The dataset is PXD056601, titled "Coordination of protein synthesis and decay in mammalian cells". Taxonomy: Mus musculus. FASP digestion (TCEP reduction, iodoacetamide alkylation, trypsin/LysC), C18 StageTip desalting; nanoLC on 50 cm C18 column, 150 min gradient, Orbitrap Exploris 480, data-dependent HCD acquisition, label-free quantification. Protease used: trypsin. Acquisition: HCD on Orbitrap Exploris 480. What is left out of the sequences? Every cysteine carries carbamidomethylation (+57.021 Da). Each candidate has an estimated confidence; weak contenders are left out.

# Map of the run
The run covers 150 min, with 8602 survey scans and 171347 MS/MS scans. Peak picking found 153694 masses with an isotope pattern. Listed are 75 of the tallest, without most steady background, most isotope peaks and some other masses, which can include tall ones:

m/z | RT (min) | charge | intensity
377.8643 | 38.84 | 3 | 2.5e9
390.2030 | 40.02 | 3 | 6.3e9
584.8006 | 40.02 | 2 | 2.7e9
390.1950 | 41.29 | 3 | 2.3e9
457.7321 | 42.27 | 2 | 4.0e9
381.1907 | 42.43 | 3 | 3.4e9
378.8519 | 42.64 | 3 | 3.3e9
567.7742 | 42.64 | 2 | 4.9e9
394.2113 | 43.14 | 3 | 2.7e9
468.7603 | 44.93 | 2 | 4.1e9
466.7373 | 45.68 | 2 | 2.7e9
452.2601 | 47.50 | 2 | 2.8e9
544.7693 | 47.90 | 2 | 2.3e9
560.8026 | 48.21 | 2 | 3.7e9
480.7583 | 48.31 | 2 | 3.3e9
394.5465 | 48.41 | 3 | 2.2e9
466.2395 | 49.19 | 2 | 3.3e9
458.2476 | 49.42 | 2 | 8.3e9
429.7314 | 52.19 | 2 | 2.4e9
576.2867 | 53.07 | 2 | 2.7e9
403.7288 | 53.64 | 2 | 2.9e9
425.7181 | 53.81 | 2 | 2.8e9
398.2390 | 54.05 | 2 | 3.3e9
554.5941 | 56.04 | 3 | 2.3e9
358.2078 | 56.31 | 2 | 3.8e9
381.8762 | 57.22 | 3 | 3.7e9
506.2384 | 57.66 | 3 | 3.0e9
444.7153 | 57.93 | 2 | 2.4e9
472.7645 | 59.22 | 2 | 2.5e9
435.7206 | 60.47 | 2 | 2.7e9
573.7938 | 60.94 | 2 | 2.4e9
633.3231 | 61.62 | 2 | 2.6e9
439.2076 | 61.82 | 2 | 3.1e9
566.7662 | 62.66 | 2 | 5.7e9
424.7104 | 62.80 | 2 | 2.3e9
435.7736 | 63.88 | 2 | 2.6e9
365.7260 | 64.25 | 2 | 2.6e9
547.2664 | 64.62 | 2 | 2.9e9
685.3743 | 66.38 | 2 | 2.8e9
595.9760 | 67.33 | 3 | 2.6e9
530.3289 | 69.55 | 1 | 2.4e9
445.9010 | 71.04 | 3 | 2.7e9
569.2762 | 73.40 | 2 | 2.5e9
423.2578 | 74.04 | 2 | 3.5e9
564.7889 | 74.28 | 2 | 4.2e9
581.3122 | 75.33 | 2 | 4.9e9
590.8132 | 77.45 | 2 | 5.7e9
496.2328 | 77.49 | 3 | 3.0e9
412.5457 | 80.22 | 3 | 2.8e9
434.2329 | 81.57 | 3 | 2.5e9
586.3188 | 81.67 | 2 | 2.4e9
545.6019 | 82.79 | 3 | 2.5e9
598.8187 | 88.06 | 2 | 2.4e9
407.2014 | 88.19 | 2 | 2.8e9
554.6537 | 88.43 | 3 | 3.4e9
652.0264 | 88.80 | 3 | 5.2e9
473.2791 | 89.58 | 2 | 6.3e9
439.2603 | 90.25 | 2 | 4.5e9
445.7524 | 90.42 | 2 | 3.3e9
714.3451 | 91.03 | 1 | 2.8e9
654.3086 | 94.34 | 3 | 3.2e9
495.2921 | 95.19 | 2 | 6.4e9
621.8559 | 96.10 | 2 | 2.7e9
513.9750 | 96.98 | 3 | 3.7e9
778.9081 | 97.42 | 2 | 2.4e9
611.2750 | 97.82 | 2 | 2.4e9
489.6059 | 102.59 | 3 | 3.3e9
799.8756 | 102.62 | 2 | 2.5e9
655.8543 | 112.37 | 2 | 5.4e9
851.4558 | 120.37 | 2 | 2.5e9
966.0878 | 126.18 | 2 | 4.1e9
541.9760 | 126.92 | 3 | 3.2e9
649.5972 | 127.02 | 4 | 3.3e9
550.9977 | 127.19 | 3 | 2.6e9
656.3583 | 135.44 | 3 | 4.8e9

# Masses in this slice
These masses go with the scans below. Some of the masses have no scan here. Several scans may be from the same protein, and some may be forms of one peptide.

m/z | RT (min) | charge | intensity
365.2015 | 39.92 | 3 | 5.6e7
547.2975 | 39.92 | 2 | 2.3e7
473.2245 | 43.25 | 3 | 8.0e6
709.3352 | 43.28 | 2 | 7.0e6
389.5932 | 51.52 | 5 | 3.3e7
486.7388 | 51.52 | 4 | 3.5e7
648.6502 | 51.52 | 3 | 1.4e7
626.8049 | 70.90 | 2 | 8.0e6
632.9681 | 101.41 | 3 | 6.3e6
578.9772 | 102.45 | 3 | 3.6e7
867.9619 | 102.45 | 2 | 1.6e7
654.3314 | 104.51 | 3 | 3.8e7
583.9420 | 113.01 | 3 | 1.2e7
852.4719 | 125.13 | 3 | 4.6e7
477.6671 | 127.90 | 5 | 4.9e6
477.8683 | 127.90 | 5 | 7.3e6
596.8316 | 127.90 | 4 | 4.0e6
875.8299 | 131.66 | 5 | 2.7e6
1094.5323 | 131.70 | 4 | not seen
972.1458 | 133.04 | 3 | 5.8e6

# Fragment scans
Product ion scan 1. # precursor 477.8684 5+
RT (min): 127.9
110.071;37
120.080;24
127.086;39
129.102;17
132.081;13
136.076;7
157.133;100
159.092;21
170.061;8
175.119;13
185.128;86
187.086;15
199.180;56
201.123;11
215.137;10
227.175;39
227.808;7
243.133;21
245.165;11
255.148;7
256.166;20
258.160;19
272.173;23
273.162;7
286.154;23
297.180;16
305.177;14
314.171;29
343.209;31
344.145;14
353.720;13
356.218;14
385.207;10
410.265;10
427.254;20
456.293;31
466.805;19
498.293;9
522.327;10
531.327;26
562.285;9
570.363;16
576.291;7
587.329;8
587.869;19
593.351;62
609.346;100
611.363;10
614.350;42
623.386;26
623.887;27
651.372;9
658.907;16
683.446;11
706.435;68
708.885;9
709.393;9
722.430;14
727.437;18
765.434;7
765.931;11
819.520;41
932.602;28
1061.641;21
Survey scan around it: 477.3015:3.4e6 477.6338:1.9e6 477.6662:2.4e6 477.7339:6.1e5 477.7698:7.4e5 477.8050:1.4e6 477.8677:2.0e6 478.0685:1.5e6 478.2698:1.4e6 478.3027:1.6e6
Peptide matches:
* VWLIDDILDKINSHLPSHIR at M+1 (confidence 90%)
Labelled peaks:
- 110.071: immonium H
- 159.092: immonium W
- 175.119: y1
- 258.160: a2
- 286.154: b2
- 305.177: y5 2+
- 587.329: y10 2+
- 609.346: y5
- 651.372: y11 2+
- 708.885: y12 2+
- 709.393: y12 2+ isotope
- 722.430: y6
- 765.434: y13 2+
- 765.931: y13 2+ isotope

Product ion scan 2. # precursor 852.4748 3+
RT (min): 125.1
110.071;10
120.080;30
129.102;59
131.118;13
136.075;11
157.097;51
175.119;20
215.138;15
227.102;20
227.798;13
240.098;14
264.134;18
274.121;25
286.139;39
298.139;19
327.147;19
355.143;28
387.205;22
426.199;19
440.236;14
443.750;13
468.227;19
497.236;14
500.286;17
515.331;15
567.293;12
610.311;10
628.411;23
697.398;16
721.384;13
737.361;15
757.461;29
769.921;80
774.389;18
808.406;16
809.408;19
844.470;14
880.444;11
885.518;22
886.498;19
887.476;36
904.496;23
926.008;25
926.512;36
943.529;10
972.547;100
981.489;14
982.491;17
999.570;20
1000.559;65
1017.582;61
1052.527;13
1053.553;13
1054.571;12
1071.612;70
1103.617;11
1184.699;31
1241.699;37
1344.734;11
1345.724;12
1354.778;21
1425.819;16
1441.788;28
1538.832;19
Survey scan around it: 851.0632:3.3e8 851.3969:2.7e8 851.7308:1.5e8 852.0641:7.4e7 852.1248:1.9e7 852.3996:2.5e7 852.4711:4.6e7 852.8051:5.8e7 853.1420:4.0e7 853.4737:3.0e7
Peptide matches:
* QQLNIHGLLPPCIVSQELQVLR (confidence 99%)
Labelled peaks:
- 110.071: immonium H
- 175.119: y1
- 240.098: b2-NH3
- 274.121: int(CI)
- 355.143: int(PPC)
- 387.205: b7-H2O 2+
- 443.750: b8-H2O 2+
- 468.227: int(LPPC)
- 500.286: b9-H2O 2+
- 515.331: y4
- 567.293: int(PPCIV)
- 628.411: y5
- 721.384: y12 2+
- 757.461: y6
- 769.921: y13 2+
- 774.389: b7-NH3
- 885.518: y7
- 886.498: b8-H2O
- 887.476: b8-NH3
- 904.496: b8
- 972.547: y8
- 999.570: b9-H2O
- 1000.559: b9-NH3
- 1017.582: b9
- 1054.571: y9-NH3
- 1071.612: y9
- 1184.699: y10
- 1344.734: y11
- 1441.788: y12
- 1538.832: y13
Probable second peptide in the scan: GVEITGFPEAQALGLQVFHAGTALK (3+), giving b2 157.097, b3 286.139, y7 697.398, y8 844.470, y9 943.529, y12 1241.699, y13 1354.778, y14 1425.819

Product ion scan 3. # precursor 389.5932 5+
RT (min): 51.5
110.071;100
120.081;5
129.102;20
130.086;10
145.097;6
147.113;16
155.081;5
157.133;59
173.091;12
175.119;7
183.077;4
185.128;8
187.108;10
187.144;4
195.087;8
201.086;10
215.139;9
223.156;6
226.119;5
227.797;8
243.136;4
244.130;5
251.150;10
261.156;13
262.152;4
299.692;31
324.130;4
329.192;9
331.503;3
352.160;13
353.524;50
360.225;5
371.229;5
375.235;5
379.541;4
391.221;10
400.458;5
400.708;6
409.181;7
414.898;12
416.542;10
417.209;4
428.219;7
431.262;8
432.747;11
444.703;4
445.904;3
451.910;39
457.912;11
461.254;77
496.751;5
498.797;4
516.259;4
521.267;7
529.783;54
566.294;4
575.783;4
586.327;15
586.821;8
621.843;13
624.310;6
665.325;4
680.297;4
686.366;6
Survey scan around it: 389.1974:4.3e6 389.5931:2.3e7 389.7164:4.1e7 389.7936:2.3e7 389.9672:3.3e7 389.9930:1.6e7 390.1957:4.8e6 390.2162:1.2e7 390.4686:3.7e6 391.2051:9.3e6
Peptide matches:
* MDVHITPGTHASEHAVNK (confidence 90%)
Labelled peaks:
- 110.071: immonium H
- 129.102: y1-H2O
- 130.086: y1-NH3
- 147.113: y1
- 244.130: y2-NH3
- 261.156: y2
- 331.503: y9 3+
- 352.160: int(DVH)
- 360.225: y3
- 416.542: y12 3+
- 428.219: y8 2+
- 431.262: y4
- 496.751: y9 2+
- 575.783: y11 2+
- 624.310: y12 2+

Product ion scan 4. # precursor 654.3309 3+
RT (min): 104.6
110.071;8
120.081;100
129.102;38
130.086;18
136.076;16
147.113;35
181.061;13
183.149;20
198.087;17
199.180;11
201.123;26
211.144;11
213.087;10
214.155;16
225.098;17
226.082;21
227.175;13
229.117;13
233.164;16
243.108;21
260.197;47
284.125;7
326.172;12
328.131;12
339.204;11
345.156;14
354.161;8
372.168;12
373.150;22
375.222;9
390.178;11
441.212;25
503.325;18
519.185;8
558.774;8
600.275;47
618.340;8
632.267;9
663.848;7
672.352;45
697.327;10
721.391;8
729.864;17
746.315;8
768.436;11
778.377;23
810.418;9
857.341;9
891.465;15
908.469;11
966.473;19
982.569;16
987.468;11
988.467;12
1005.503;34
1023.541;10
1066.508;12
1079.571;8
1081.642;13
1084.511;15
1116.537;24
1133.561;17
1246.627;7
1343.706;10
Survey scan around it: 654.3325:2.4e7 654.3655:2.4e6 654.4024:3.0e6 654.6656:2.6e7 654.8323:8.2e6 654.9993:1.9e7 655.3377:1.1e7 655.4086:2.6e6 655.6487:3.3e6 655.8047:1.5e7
Peptide matches:
* QNFIDPLQNLCDKDLK (confidence 99%)
Labelled peaks:
- 120.081: immonium F
- 129.102: y1-H2O
- 130.086: y1-NH3
- 147.113: y1
- 183.149: int(PL-CO)
- 201.123: int(ID-CO)
- 211.144: int(PL)
- 213.087: int(DP)
- 225.098: b2-H2O
- 226.082: b2-NH3
- 229.117: int(ID)
- 243.108: b2
- 260.197: y2
- 326.172: int(IDP)
- 339.204: int(PLQ)
- 372.168: b3-H2O
- 373.150: b3-NH3
- 375.222: y3
- 390.178: b3
- 503.325: y4
- 519.185: int(CDKD)
- 558.774: y9-NH3 2+
- 600.275: b5-H2O
- 618.340: y5
- 663.848: y11-NH3 2+
- 672.352: y11 2+
- 697.327: b6-H2O
- 729.864: y12 2+
- 778.377: y6
- 810.418: b7-H2O
- 891.465: y7
- 988.467: y8-NH3
- 1005.503: y8
- 1116.537: y9-NH3
- 1133.561: y9
- 1246.627: y10
- 1343.706: y11

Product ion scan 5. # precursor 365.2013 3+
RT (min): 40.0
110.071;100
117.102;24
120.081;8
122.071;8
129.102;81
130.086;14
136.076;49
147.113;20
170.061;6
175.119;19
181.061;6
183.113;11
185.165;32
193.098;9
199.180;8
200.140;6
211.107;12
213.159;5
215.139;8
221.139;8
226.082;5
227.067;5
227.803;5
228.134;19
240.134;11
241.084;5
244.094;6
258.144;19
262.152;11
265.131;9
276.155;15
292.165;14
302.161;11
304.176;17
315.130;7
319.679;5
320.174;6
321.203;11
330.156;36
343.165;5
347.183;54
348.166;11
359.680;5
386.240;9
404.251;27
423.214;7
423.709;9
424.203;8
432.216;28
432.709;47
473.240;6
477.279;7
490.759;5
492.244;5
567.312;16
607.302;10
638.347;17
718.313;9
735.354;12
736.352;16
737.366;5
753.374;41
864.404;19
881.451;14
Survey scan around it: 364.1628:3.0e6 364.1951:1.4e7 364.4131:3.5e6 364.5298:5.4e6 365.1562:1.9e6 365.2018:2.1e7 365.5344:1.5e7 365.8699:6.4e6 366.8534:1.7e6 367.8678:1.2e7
Peptide matches:
* IVQDAYKEK (confidence 99%)
Labelled peaks:
- 129.102: y1-H2O
- 130.086: y1-NH3
- 136.076: immonium Y
- 147.113: y1
- 185.165: a2
- 213.159: b2
- 258.144: y2-H2O
- 276.155: y2
- 315.130: int(QDA)
- 319.679: y5 2+
- 386.240: y3-H2O
- 404.251: y3
- 432.216: y7-H2O 2+
- 432.709: y7-NH3 2+
- 490.759: y8 2+
- 492.244: int(AYKE)
- 567.312: y4
- 638.347: y5
- 736.352: y6-NH3
- 753.374: y6
- 864.404: y7-NH3

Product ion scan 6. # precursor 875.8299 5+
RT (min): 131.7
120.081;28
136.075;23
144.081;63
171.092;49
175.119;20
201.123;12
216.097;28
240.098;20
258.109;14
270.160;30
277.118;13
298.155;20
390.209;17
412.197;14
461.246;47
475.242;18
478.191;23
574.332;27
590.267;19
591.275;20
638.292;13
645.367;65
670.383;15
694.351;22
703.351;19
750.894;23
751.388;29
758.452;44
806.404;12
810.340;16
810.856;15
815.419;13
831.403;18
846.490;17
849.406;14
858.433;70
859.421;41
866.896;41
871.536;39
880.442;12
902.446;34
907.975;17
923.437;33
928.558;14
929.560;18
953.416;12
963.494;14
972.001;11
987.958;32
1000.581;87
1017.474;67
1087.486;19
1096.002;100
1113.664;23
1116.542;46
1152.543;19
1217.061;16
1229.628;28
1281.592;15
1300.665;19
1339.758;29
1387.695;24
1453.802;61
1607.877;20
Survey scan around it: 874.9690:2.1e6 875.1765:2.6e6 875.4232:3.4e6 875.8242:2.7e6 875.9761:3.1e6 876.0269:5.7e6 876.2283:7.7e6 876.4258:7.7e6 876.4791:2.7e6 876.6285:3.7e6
Peptide matches:
* FEESKEVAETSMHNLLETDIEQVSQLSALVDAQLDYHR (confidence 99%)
Labelled peaks:
- 120.081: immonium F
- 136.075: immonium Y
- 175.119: y1
- 201.123: int(LS)
- 216.097: int(SQ)
- 240.098: int(EQ-H2O)
- 258.109: int(EQ)
- 277.118: b2
- 475.242: y3
- 590.267: y4
- 694.351: y12 2+
- 703.351: y5
- 750.894: y13 2+
- 806.404: y14-NH3 2+
- 831.403: y6
- 849.406: b7
- 858.433: y15 2+
- 866.896: b15 2+
- 902.446: y7
- 907.975: y16 2+
- 923.437: b16 2+
- 963.494: y17-NH3 2+
- 972.001: y17 2+
- 987.958: b17 2+
- 1017.474: y8
- 1087.486: b19-NH3 2+
- 1096.002: b19 2+
- 1116.542: y9
- 1152.543: b20 2+
- 1217.061: b21 2+
- 1229.628: y10
- 1300.665: y11
- 1387.695: y12

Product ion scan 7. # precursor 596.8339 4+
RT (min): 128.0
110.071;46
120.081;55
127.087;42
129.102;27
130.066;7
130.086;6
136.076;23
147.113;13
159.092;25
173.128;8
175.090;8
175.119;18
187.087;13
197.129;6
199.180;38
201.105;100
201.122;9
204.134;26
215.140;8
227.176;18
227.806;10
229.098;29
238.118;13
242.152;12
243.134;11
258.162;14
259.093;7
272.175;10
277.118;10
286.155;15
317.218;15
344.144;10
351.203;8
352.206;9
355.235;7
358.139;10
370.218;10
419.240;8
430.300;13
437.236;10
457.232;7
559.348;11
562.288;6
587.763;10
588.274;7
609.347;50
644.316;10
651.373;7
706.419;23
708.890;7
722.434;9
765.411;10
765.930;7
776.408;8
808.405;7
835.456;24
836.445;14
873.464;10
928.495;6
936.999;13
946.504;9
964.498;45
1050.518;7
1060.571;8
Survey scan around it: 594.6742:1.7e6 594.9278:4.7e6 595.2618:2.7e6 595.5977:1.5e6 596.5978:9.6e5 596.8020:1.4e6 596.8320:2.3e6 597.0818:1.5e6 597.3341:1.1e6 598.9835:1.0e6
Peptide matches:
* VWLIDDILDKINSHLPSHIR (confidence 90%)
Labelled peaks:
- 110.071: immonium H
- 159.092: immonium W
- 175.119: y1
- 258.162: a2
- 286.155: b2
- 344.144: int(IDD)
- 457.232: int(LIDD)
- 609.347: y5
- 651.373: y11 2+
- 708.890: y12 2+
- 722.434: y6
- 928.495: y8-H2O
- 936.999: b16 2+
- 946.504: y8
- 1060.571: y9

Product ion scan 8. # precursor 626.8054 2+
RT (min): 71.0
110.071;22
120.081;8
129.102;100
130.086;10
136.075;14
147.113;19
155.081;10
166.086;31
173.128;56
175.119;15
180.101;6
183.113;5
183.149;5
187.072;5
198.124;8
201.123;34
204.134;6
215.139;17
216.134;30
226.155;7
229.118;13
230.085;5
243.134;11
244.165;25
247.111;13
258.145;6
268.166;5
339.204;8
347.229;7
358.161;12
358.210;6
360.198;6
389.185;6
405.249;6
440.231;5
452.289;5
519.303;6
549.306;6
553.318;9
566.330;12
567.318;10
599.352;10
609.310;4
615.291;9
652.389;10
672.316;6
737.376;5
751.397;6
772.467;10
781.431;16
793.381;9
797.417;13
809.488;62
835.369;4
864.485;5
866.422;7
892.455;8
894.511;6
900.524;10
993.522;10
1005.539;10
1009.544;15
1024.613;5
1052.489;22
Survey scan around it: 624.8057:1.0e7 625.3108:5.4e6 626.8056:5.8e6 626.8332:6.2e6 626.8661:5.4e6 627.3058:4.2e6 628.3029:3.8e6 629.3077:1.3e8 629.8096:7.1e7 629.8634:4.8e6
Peptide matches:
* SLGEENFETVK (confidence 99%)
Labelled peaks:
- 120.081: immonium F
- 129.102: y1-H2O
- 130.086: y1-NH3
- 147.113: y1
- 173.128: a2
- 183.113: b2-H2O
- 201.123: b2
- 258.145: b3
- 347.229: y3
- 737.376: y6
- 866.422: y7
- 1052.489: y9
Probable second peptide in the scan: LEDLEVIQHR (2+), giving y1 175.119, b2 243.134, b3 358.161, y4 553.318, y5 652.389, y6 781.431, y7 894.511, y8 1009.544

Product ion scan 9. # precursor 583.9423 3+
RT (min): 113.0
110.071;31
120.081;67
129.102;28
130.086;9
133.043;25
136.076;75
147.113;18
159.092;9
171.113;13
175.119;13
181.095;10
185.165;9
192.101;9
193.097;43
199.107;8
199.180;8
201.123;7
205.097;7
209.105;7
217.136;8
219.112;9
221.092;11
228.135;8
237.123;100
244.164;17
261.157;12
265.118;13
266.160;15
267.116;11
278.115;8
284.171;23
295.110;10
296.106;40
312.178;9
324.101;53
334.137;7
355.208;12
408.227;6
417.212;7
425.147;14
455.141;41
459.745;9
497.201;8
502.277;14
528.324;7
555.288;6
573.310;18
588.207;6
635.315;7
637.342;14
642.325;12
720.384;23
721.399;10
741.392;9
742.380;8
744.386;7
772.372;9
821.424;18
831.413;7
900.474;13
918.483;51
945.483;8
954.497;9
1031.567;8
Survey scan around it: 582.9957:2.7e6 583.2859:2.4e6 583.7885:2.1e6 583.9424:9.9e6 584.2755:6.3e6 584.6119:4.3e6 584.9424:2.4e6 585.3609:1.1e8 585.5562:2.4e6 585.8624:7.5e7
Peptide matches:
* TYCYMLPTFAFAHK (confidence 99%)
Labelled peaks:
- 110.071: immonium H
- 120.081: immonium F
- 129.102: y1-H2O
- 130.086: y1-NH3
- 133.043: immonium C(cam)
- 136.076: immonium Y
- 147.113: y1
- 171.113: int(PT-CO)
- 181.095: int(PT-H2O)
- 199.107: int(PT)
- 209.105: int(AH)
- 219.112: int(FA)
- 237.123: a2
- 265.118: b2
- 266.160: y2-H2O
- 267.116: int(YM-CO)
- 284.171: y2
- 295.110: int(YM)
- 296.106: int(YC-CO)
- 324.101: int(YC)
- 355.208: y3
- 417.212: int(PTFA)
- 425.147: b3
- 455.141: int(CYM)
- 459.745: y8 2+
- 502.277: y4
- 573.310: y5
- 588.207: b4
- 635.315: int(PTFAFA)
- 720.384: y6
- 821.424: y7
- 900.474: y8-H2O
- 918.483: y8
- 1031.567: y9
Probable second peptide in the scan: GYGFVSFFNK (2+), giving b2 221.092, y2 261.157, b3 278.115, y3 408.227, y4 555.288, y5 642.325, y6 741.392, y8 945.483

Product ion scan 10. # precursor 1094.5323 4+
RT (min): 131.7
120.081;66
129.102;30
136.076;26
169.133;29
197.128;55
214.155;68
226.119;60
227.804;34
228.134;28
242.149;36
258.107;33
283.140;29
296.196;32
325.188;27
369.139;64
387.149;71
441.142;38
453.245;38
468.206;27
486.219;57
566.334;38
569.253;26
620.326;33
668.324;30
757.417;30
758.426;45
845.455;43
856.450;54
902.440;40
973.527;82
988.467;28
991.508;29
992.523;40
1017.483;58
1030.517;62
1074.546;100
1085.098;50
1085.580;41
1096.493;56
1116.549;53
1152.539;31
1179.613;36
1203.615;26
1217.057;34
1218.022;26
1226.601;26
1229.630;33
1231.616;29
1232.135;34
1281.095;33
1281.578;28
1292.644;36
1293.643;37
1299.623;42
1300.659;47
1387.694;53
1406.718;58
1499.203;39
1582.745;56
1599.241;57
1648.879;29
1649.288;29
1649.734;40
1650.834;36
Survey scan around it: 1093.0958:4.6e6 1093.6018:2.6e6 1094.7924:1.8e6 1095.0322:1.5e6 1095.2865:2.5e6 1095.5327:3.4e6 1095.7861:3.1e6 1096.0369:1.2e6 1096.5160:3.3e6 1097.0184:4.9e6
The same neutral mass as scan 6, in a different charge state and at about the same time. Recurring here: scan 6's b20 2+, b21 2+, y7, y8, y9, y10, y11 and y12.
Peptide matches:
* FEESKEVAETSMHNLLETDIEQVSQLSALVDAQLDYHR (confidence 60%)
Labelled peaks:
- 120.081: immonium F
- 136.076: immonium Y
- 902.440: y7
- 1017.483: y8
- 1116.549: y9
- 1152.539: b20 2+
- 1217.057: b21 2+
- 1229.630: y10
- 1281.095: b22 2+
- 1300.659: y11
- 1387.694: y12
Probable second peptide in the scan: EEQVISLGPQVAEGENVFGVCHIFASFNDTFVHVTDLSGK (4+), giving b3 387.149, b4 486.219, y6 620.326, y8 856.450

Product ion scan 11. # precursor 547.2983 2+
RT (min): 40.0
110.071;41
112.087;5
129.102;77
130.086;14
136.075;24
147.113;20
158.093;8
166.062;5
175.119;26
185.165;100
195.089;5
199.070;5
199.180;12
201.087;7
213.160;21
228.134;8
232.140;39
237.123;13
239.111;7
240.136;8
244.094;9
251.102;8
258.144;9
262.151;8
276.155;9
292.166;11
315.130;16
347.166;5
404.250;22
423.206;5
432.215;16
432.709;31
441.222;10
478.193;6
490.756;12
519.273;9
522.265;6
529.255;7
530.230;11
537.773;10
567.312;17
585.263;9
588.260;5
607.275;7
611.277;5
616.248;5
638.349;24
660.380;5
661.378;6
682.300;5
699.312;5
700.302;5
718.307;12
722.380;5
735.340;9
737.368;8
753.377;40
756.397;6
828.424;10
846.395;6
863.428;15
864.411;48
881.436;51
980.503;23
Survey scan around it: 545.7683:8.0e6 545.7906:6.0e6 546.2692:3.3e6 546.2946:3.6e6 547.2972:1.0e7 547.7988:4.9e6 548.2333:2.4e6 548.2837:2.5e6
Same neutral mass as scan 5, at another charge and at about the same time. The peaks in common include that scan's b2, y1, y2, y3, y4, y5, y6 and y8 2+.
Peptide matches:
* IVQDAYKEK (confidence 99%)
Labelled peaks:
- 129.102: y1-H2O
- 130.086: y1-NH3
- 136.075: immonium Y
- 147.113: y1
- 185.165: a2
- 213.160: b2
- 228.134: int(VQ)
- 244.094: int(QD)
- 258.144: y2-H2O
- 276.155: y2
- 292.166: int(YK)
- 315.130: int(QDA)
- 404.250: y3
- 432.215: y7-H2O 2+
- 432.709: y7-NH3 2+
- 441.222: y7 2+
- 478.193: int(QDAY)
- 490.756: y8 2+
- 567.312: y4
- 638.349: y5
- 753.377: y6
- 863.428: y7-H2O
- 864.411: y7-NH3
- 881.436: y7
- 980.503: y8

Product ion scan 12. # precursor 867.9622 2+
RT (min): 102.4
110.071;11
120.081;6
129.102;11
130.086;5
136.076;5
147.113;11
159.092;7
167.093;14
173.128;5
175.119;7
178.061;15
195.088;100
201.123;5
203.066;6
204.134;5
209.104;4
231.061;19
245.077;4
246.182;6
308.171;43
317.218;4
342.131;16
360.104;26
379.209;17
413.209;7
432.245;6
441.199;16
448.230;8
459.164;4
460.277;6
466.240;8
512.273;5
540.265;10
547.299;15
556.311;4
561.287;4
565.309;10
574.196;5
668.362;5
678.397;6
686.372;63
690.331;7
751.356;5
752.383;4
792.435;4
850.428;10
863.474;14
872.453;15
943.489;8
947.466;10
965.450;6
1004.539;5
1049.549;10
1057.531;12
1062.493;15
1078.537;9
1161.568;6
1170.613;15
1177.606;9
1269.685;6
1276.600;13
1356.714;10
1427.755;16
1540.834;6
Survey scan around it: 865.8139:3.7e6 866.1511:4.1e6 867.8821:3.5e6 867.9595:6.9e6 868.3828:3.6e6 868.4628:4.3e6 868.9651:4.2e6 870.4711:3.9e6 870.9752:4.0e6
Peptide matches:
* GHIASVLNAWPEDVVK (confidence 99%)
Labelled peaks:
- 110.071: immonium H
- 129.102: y1-H2O
- 130.086: y1-NH3
- 147.113: y1
- 159.092: immonium W
- 167.093: a2
- 195.088: b2
- 245.077: int(ED)
- 246.182: y2
- 308.171: b3
- 342.131: int(PED)
- 379.209: b4
- 441.199: int(PEDV)
- 448.230: b5-H2O
- 460.277: y4
- 466.240: b5
- 540.265: int(PEDVV)
- 547.299: b6-H2O
- 565.309: b6
- 668.362: y6-H2O
- 678.397: b7
- 686.372: y6
- 792.435: b8
- 863.474: b9
- 872.453: y7
- 943.489: y8
- 1049.549: b10
- 1057.531: y9
- 1170.613: y10
- 1269.685: y11
- 1356.714: y12
- 1427.755: y13
- 1540.834: y14

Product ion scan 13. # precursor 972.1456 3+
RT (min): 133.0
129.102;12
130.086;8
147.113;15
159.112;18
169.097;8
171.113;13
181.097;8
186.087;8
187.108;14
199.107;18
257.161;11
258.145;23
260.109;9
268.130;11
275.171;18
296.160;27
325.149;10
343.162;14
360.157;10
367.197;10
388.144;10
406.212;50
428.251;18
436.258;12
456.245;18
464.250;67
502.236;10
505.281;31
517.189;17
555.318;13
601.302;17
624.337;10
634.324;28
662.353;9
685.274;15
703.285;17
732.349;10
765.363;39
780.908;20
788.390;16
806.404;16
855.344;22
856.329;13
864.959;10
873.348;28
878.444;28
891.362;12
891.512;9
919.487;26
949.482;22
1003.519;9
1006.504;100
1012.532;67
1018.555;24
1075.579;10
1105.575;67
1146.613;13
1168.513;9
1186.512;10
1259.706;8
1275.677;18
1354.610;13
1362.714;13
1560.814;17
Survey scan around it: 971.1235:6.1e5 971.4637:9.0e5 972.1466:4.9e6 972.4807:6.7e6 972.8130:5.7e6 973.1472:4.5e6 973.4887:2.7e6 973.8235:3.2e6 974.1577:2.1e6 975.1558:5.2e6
Peptide matches:
* SVSDGQESTPPTPAPTSGIVGALMEVMQK (confidence 99%)
Labelled peaks:
- 129.102: y1-H2O
- 130.086: y1-NH3
- 147.113: y1
- 159.112: a2
- 169.097: b2-H2O
- 171.113: int(GI)
- 181.097: int(TP-H2O)
- 186.087: int(GQ)
- 187.108: b2
- 199.107: int(TP)
- 257.161: y2-H2O
- 258.145: y2-NH3
- 275.171: y2
- 296.160: int(TPP)
- 343.162: int(PTSG)
- 360.157: int(MEV)
- 367.197: int(PTPA)
- 388.144: int(SDGQ)
- 406.212: y3
- 456.245: int(PTSGI)
- 464.250: int(PPTPA)
- 505.281: y4
- 634.324: y5
- 685.274: b7-H2O
- 703.285: b7
- 765.363: y6
- 780.908: y15 2+
- 864.959: y17 2+
- 873.348: b9-H2O
- 878.444: y7
- 891.362: b9
- 949.482: y8
- 1003.519: y20-H2O 2+
- 1006.504: y9
- 1012.532: y20 2+
- 1105.575: y10
- 1168.513: b12-H2O
- 1186.512: b12
- 1275.677: y12
- 1354.610: b14
- 1362.714: y13
- 1560.814: y15

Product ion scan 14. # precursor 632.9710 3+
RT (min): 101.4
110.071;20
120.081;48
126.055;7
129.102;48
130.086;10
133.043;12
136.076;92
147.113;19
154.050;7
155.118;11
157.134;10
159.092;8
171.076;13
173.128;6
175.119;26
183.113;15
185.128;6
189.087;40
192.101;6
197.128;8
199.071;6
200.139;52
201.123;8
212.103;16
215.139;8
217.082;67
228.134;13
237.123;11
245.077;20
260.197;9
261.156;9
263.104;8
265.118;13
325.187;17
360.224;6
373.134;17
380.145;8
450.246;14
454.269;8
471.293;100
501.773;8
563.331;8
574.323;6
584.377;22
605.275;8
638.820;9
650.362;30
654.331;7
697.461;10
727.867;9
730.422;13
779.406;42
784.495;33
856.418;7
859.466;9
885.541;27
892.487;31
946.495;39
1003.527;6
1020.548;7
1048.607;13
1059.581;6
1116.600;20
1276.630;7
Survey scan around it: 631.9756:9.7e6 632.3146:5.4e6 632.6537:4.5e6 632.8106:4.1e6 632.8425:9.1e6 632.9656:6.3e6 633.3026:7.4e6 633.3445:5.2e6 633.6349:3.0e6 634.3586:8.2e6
Peptide matches:
* NLFDMCGISEAQLKDR (confidence 99%)
Labelled peaks:
- 120.081: immonium F
- 133.043: immonium C(cam)
- 175.119: y1
- 200.139: a2
- 228.134: b2
- 638.820: y11 2+
- 730.422: y6
- 859.466: y7
- 946.495: y8
- 1059.581: y9
- 1116.600: y10
- 1276.630: y11

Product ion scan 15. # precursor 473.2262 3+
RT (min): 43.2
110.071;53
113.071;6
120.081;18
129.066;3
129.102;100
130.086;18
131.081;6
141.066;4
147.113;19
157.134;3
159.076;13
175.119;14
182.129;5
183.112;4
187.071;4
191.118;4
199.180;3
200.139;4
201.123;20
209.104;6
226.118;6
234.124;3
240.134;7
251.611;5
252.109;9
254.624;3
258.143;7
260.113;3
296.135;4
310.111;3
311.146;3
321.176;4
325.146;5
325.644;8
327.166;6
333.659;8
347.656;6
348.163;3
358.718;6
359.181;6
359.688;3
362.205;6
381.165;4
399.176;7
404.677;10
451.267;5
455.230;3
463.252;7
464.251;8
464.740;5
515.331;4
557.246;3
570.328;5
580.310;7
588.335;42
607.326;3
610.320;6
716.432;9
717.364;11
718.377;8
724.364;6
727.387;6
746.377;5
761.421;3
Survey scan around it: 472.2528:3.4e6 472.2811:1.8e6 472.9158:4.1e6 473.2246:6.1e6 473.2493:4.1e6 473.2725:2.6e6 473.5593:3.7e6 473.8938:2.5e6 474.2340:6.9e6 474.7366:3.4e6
Peptide matches:
* GTHNFHNFTSQK (confidence 99%)
Labelled peaks:
- 110.071: immonium H
- 120.081: immonium F
- 129.102: y1-H2O
- 130.086: y1-NH3
- 131.081: a2
- 141.066: b2-H2O
- 147.113: y1
- 159.076: b2
- 258.143: y2-NH3
- 296.135: b3
- 347.656: b6 2+
- 362.205: y3
- 399.176: int(HNF)
- 404.677: b7 2+
- 463.252: y4
- 557.246: b5
- 610.320: y5
- 724.364: y6

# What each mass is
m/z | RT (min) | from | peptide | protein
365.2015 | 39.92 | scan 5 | IVQDAYKEK | Me1
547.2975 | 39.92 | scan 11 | IVQDAYKEK | Me1
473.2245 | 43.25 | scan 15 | GTHNFHNFTSQK | Pus1
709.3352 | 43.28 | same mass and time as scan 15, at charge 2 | GTHNFHNFTSQK | Pus1
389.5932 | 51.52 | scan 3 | MDVHITPGTHASEHAVNK | Ciao2b
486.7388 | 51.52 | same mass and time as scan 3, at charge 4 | MDVHITPGTHASEHAVNK | Ciao2b
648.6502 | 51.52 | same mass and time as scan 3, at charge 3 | MDVHITPGTHASEHAVNK | Ciao2b
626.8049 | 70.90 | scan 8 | SLGEENFETVK | Matn2
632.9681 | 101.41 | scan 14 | NLFDMCGISEAQLKDR | Wasl
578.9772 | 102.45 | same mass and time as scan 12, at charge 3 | GHIASVLNAWPEDVVK | Me1
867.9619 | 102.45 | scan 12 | GHIASVLNAWPEDVVK | Me1
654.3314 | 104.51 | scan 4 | QNFIDPLQNLCDKDLK | Sh3gl1
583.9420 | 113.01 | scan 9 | TYCYMLPTFAFAHK | Pus1
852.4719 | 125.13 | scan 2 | QQLNIHGLLPPCIVSQELQVLR | a variant or close relative of Me1
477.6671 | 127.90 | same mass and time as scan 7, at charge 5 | VWLIDDILDKINSHLPSHIR | Pus1
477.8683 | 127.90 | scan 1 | VWLIDDILDKINSHLPSHIR at M+1 | Pus1
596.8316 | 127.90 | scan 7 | VWLIDDILDKINSHLPSHIR | Pus1
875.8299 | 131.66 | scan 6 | FEESKEVAETSMHNLLETDIEQVSQLSALVDAQLDYHR | Sh3gl1
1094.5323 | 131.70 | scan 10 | FEESKEVAETSMHNLLETDIEQVSQLSALVDAQLDYHR (uncertain) | Sh3gl1, if the peptide is right
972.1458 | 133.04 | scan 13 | SVSDGQESTPPTPAPTSGIVGALMEVMQK | Wasl

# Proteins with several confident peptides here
- Scans 1, 7, 9 and 15: 3 peptides of Pseudouridylate synthase 1 homolog (Pus1, Q9WU56). These scans cover residues 156-175, 196-209 and 237-248 of its 423 residues.
- Scans 2, 5, 11 and 12: 3 peptides of NADP-dependent malic enzyme (Me1, P06801) or of its close relatives.
- Scans 4 and 6: 2 peptides of Endophilin-A2 (Sh3gl1, Q62419). These scans cover residues 137-152 and 190-227 of its 368 residues. Scan 10 may belong here too.
- Scans 13 and 14: 2 peptides of Actin nucleation-promoting factor WASL (Wasl, Q91YD9). These scans cover residues 231-246 and 445-473 of its 501 residues.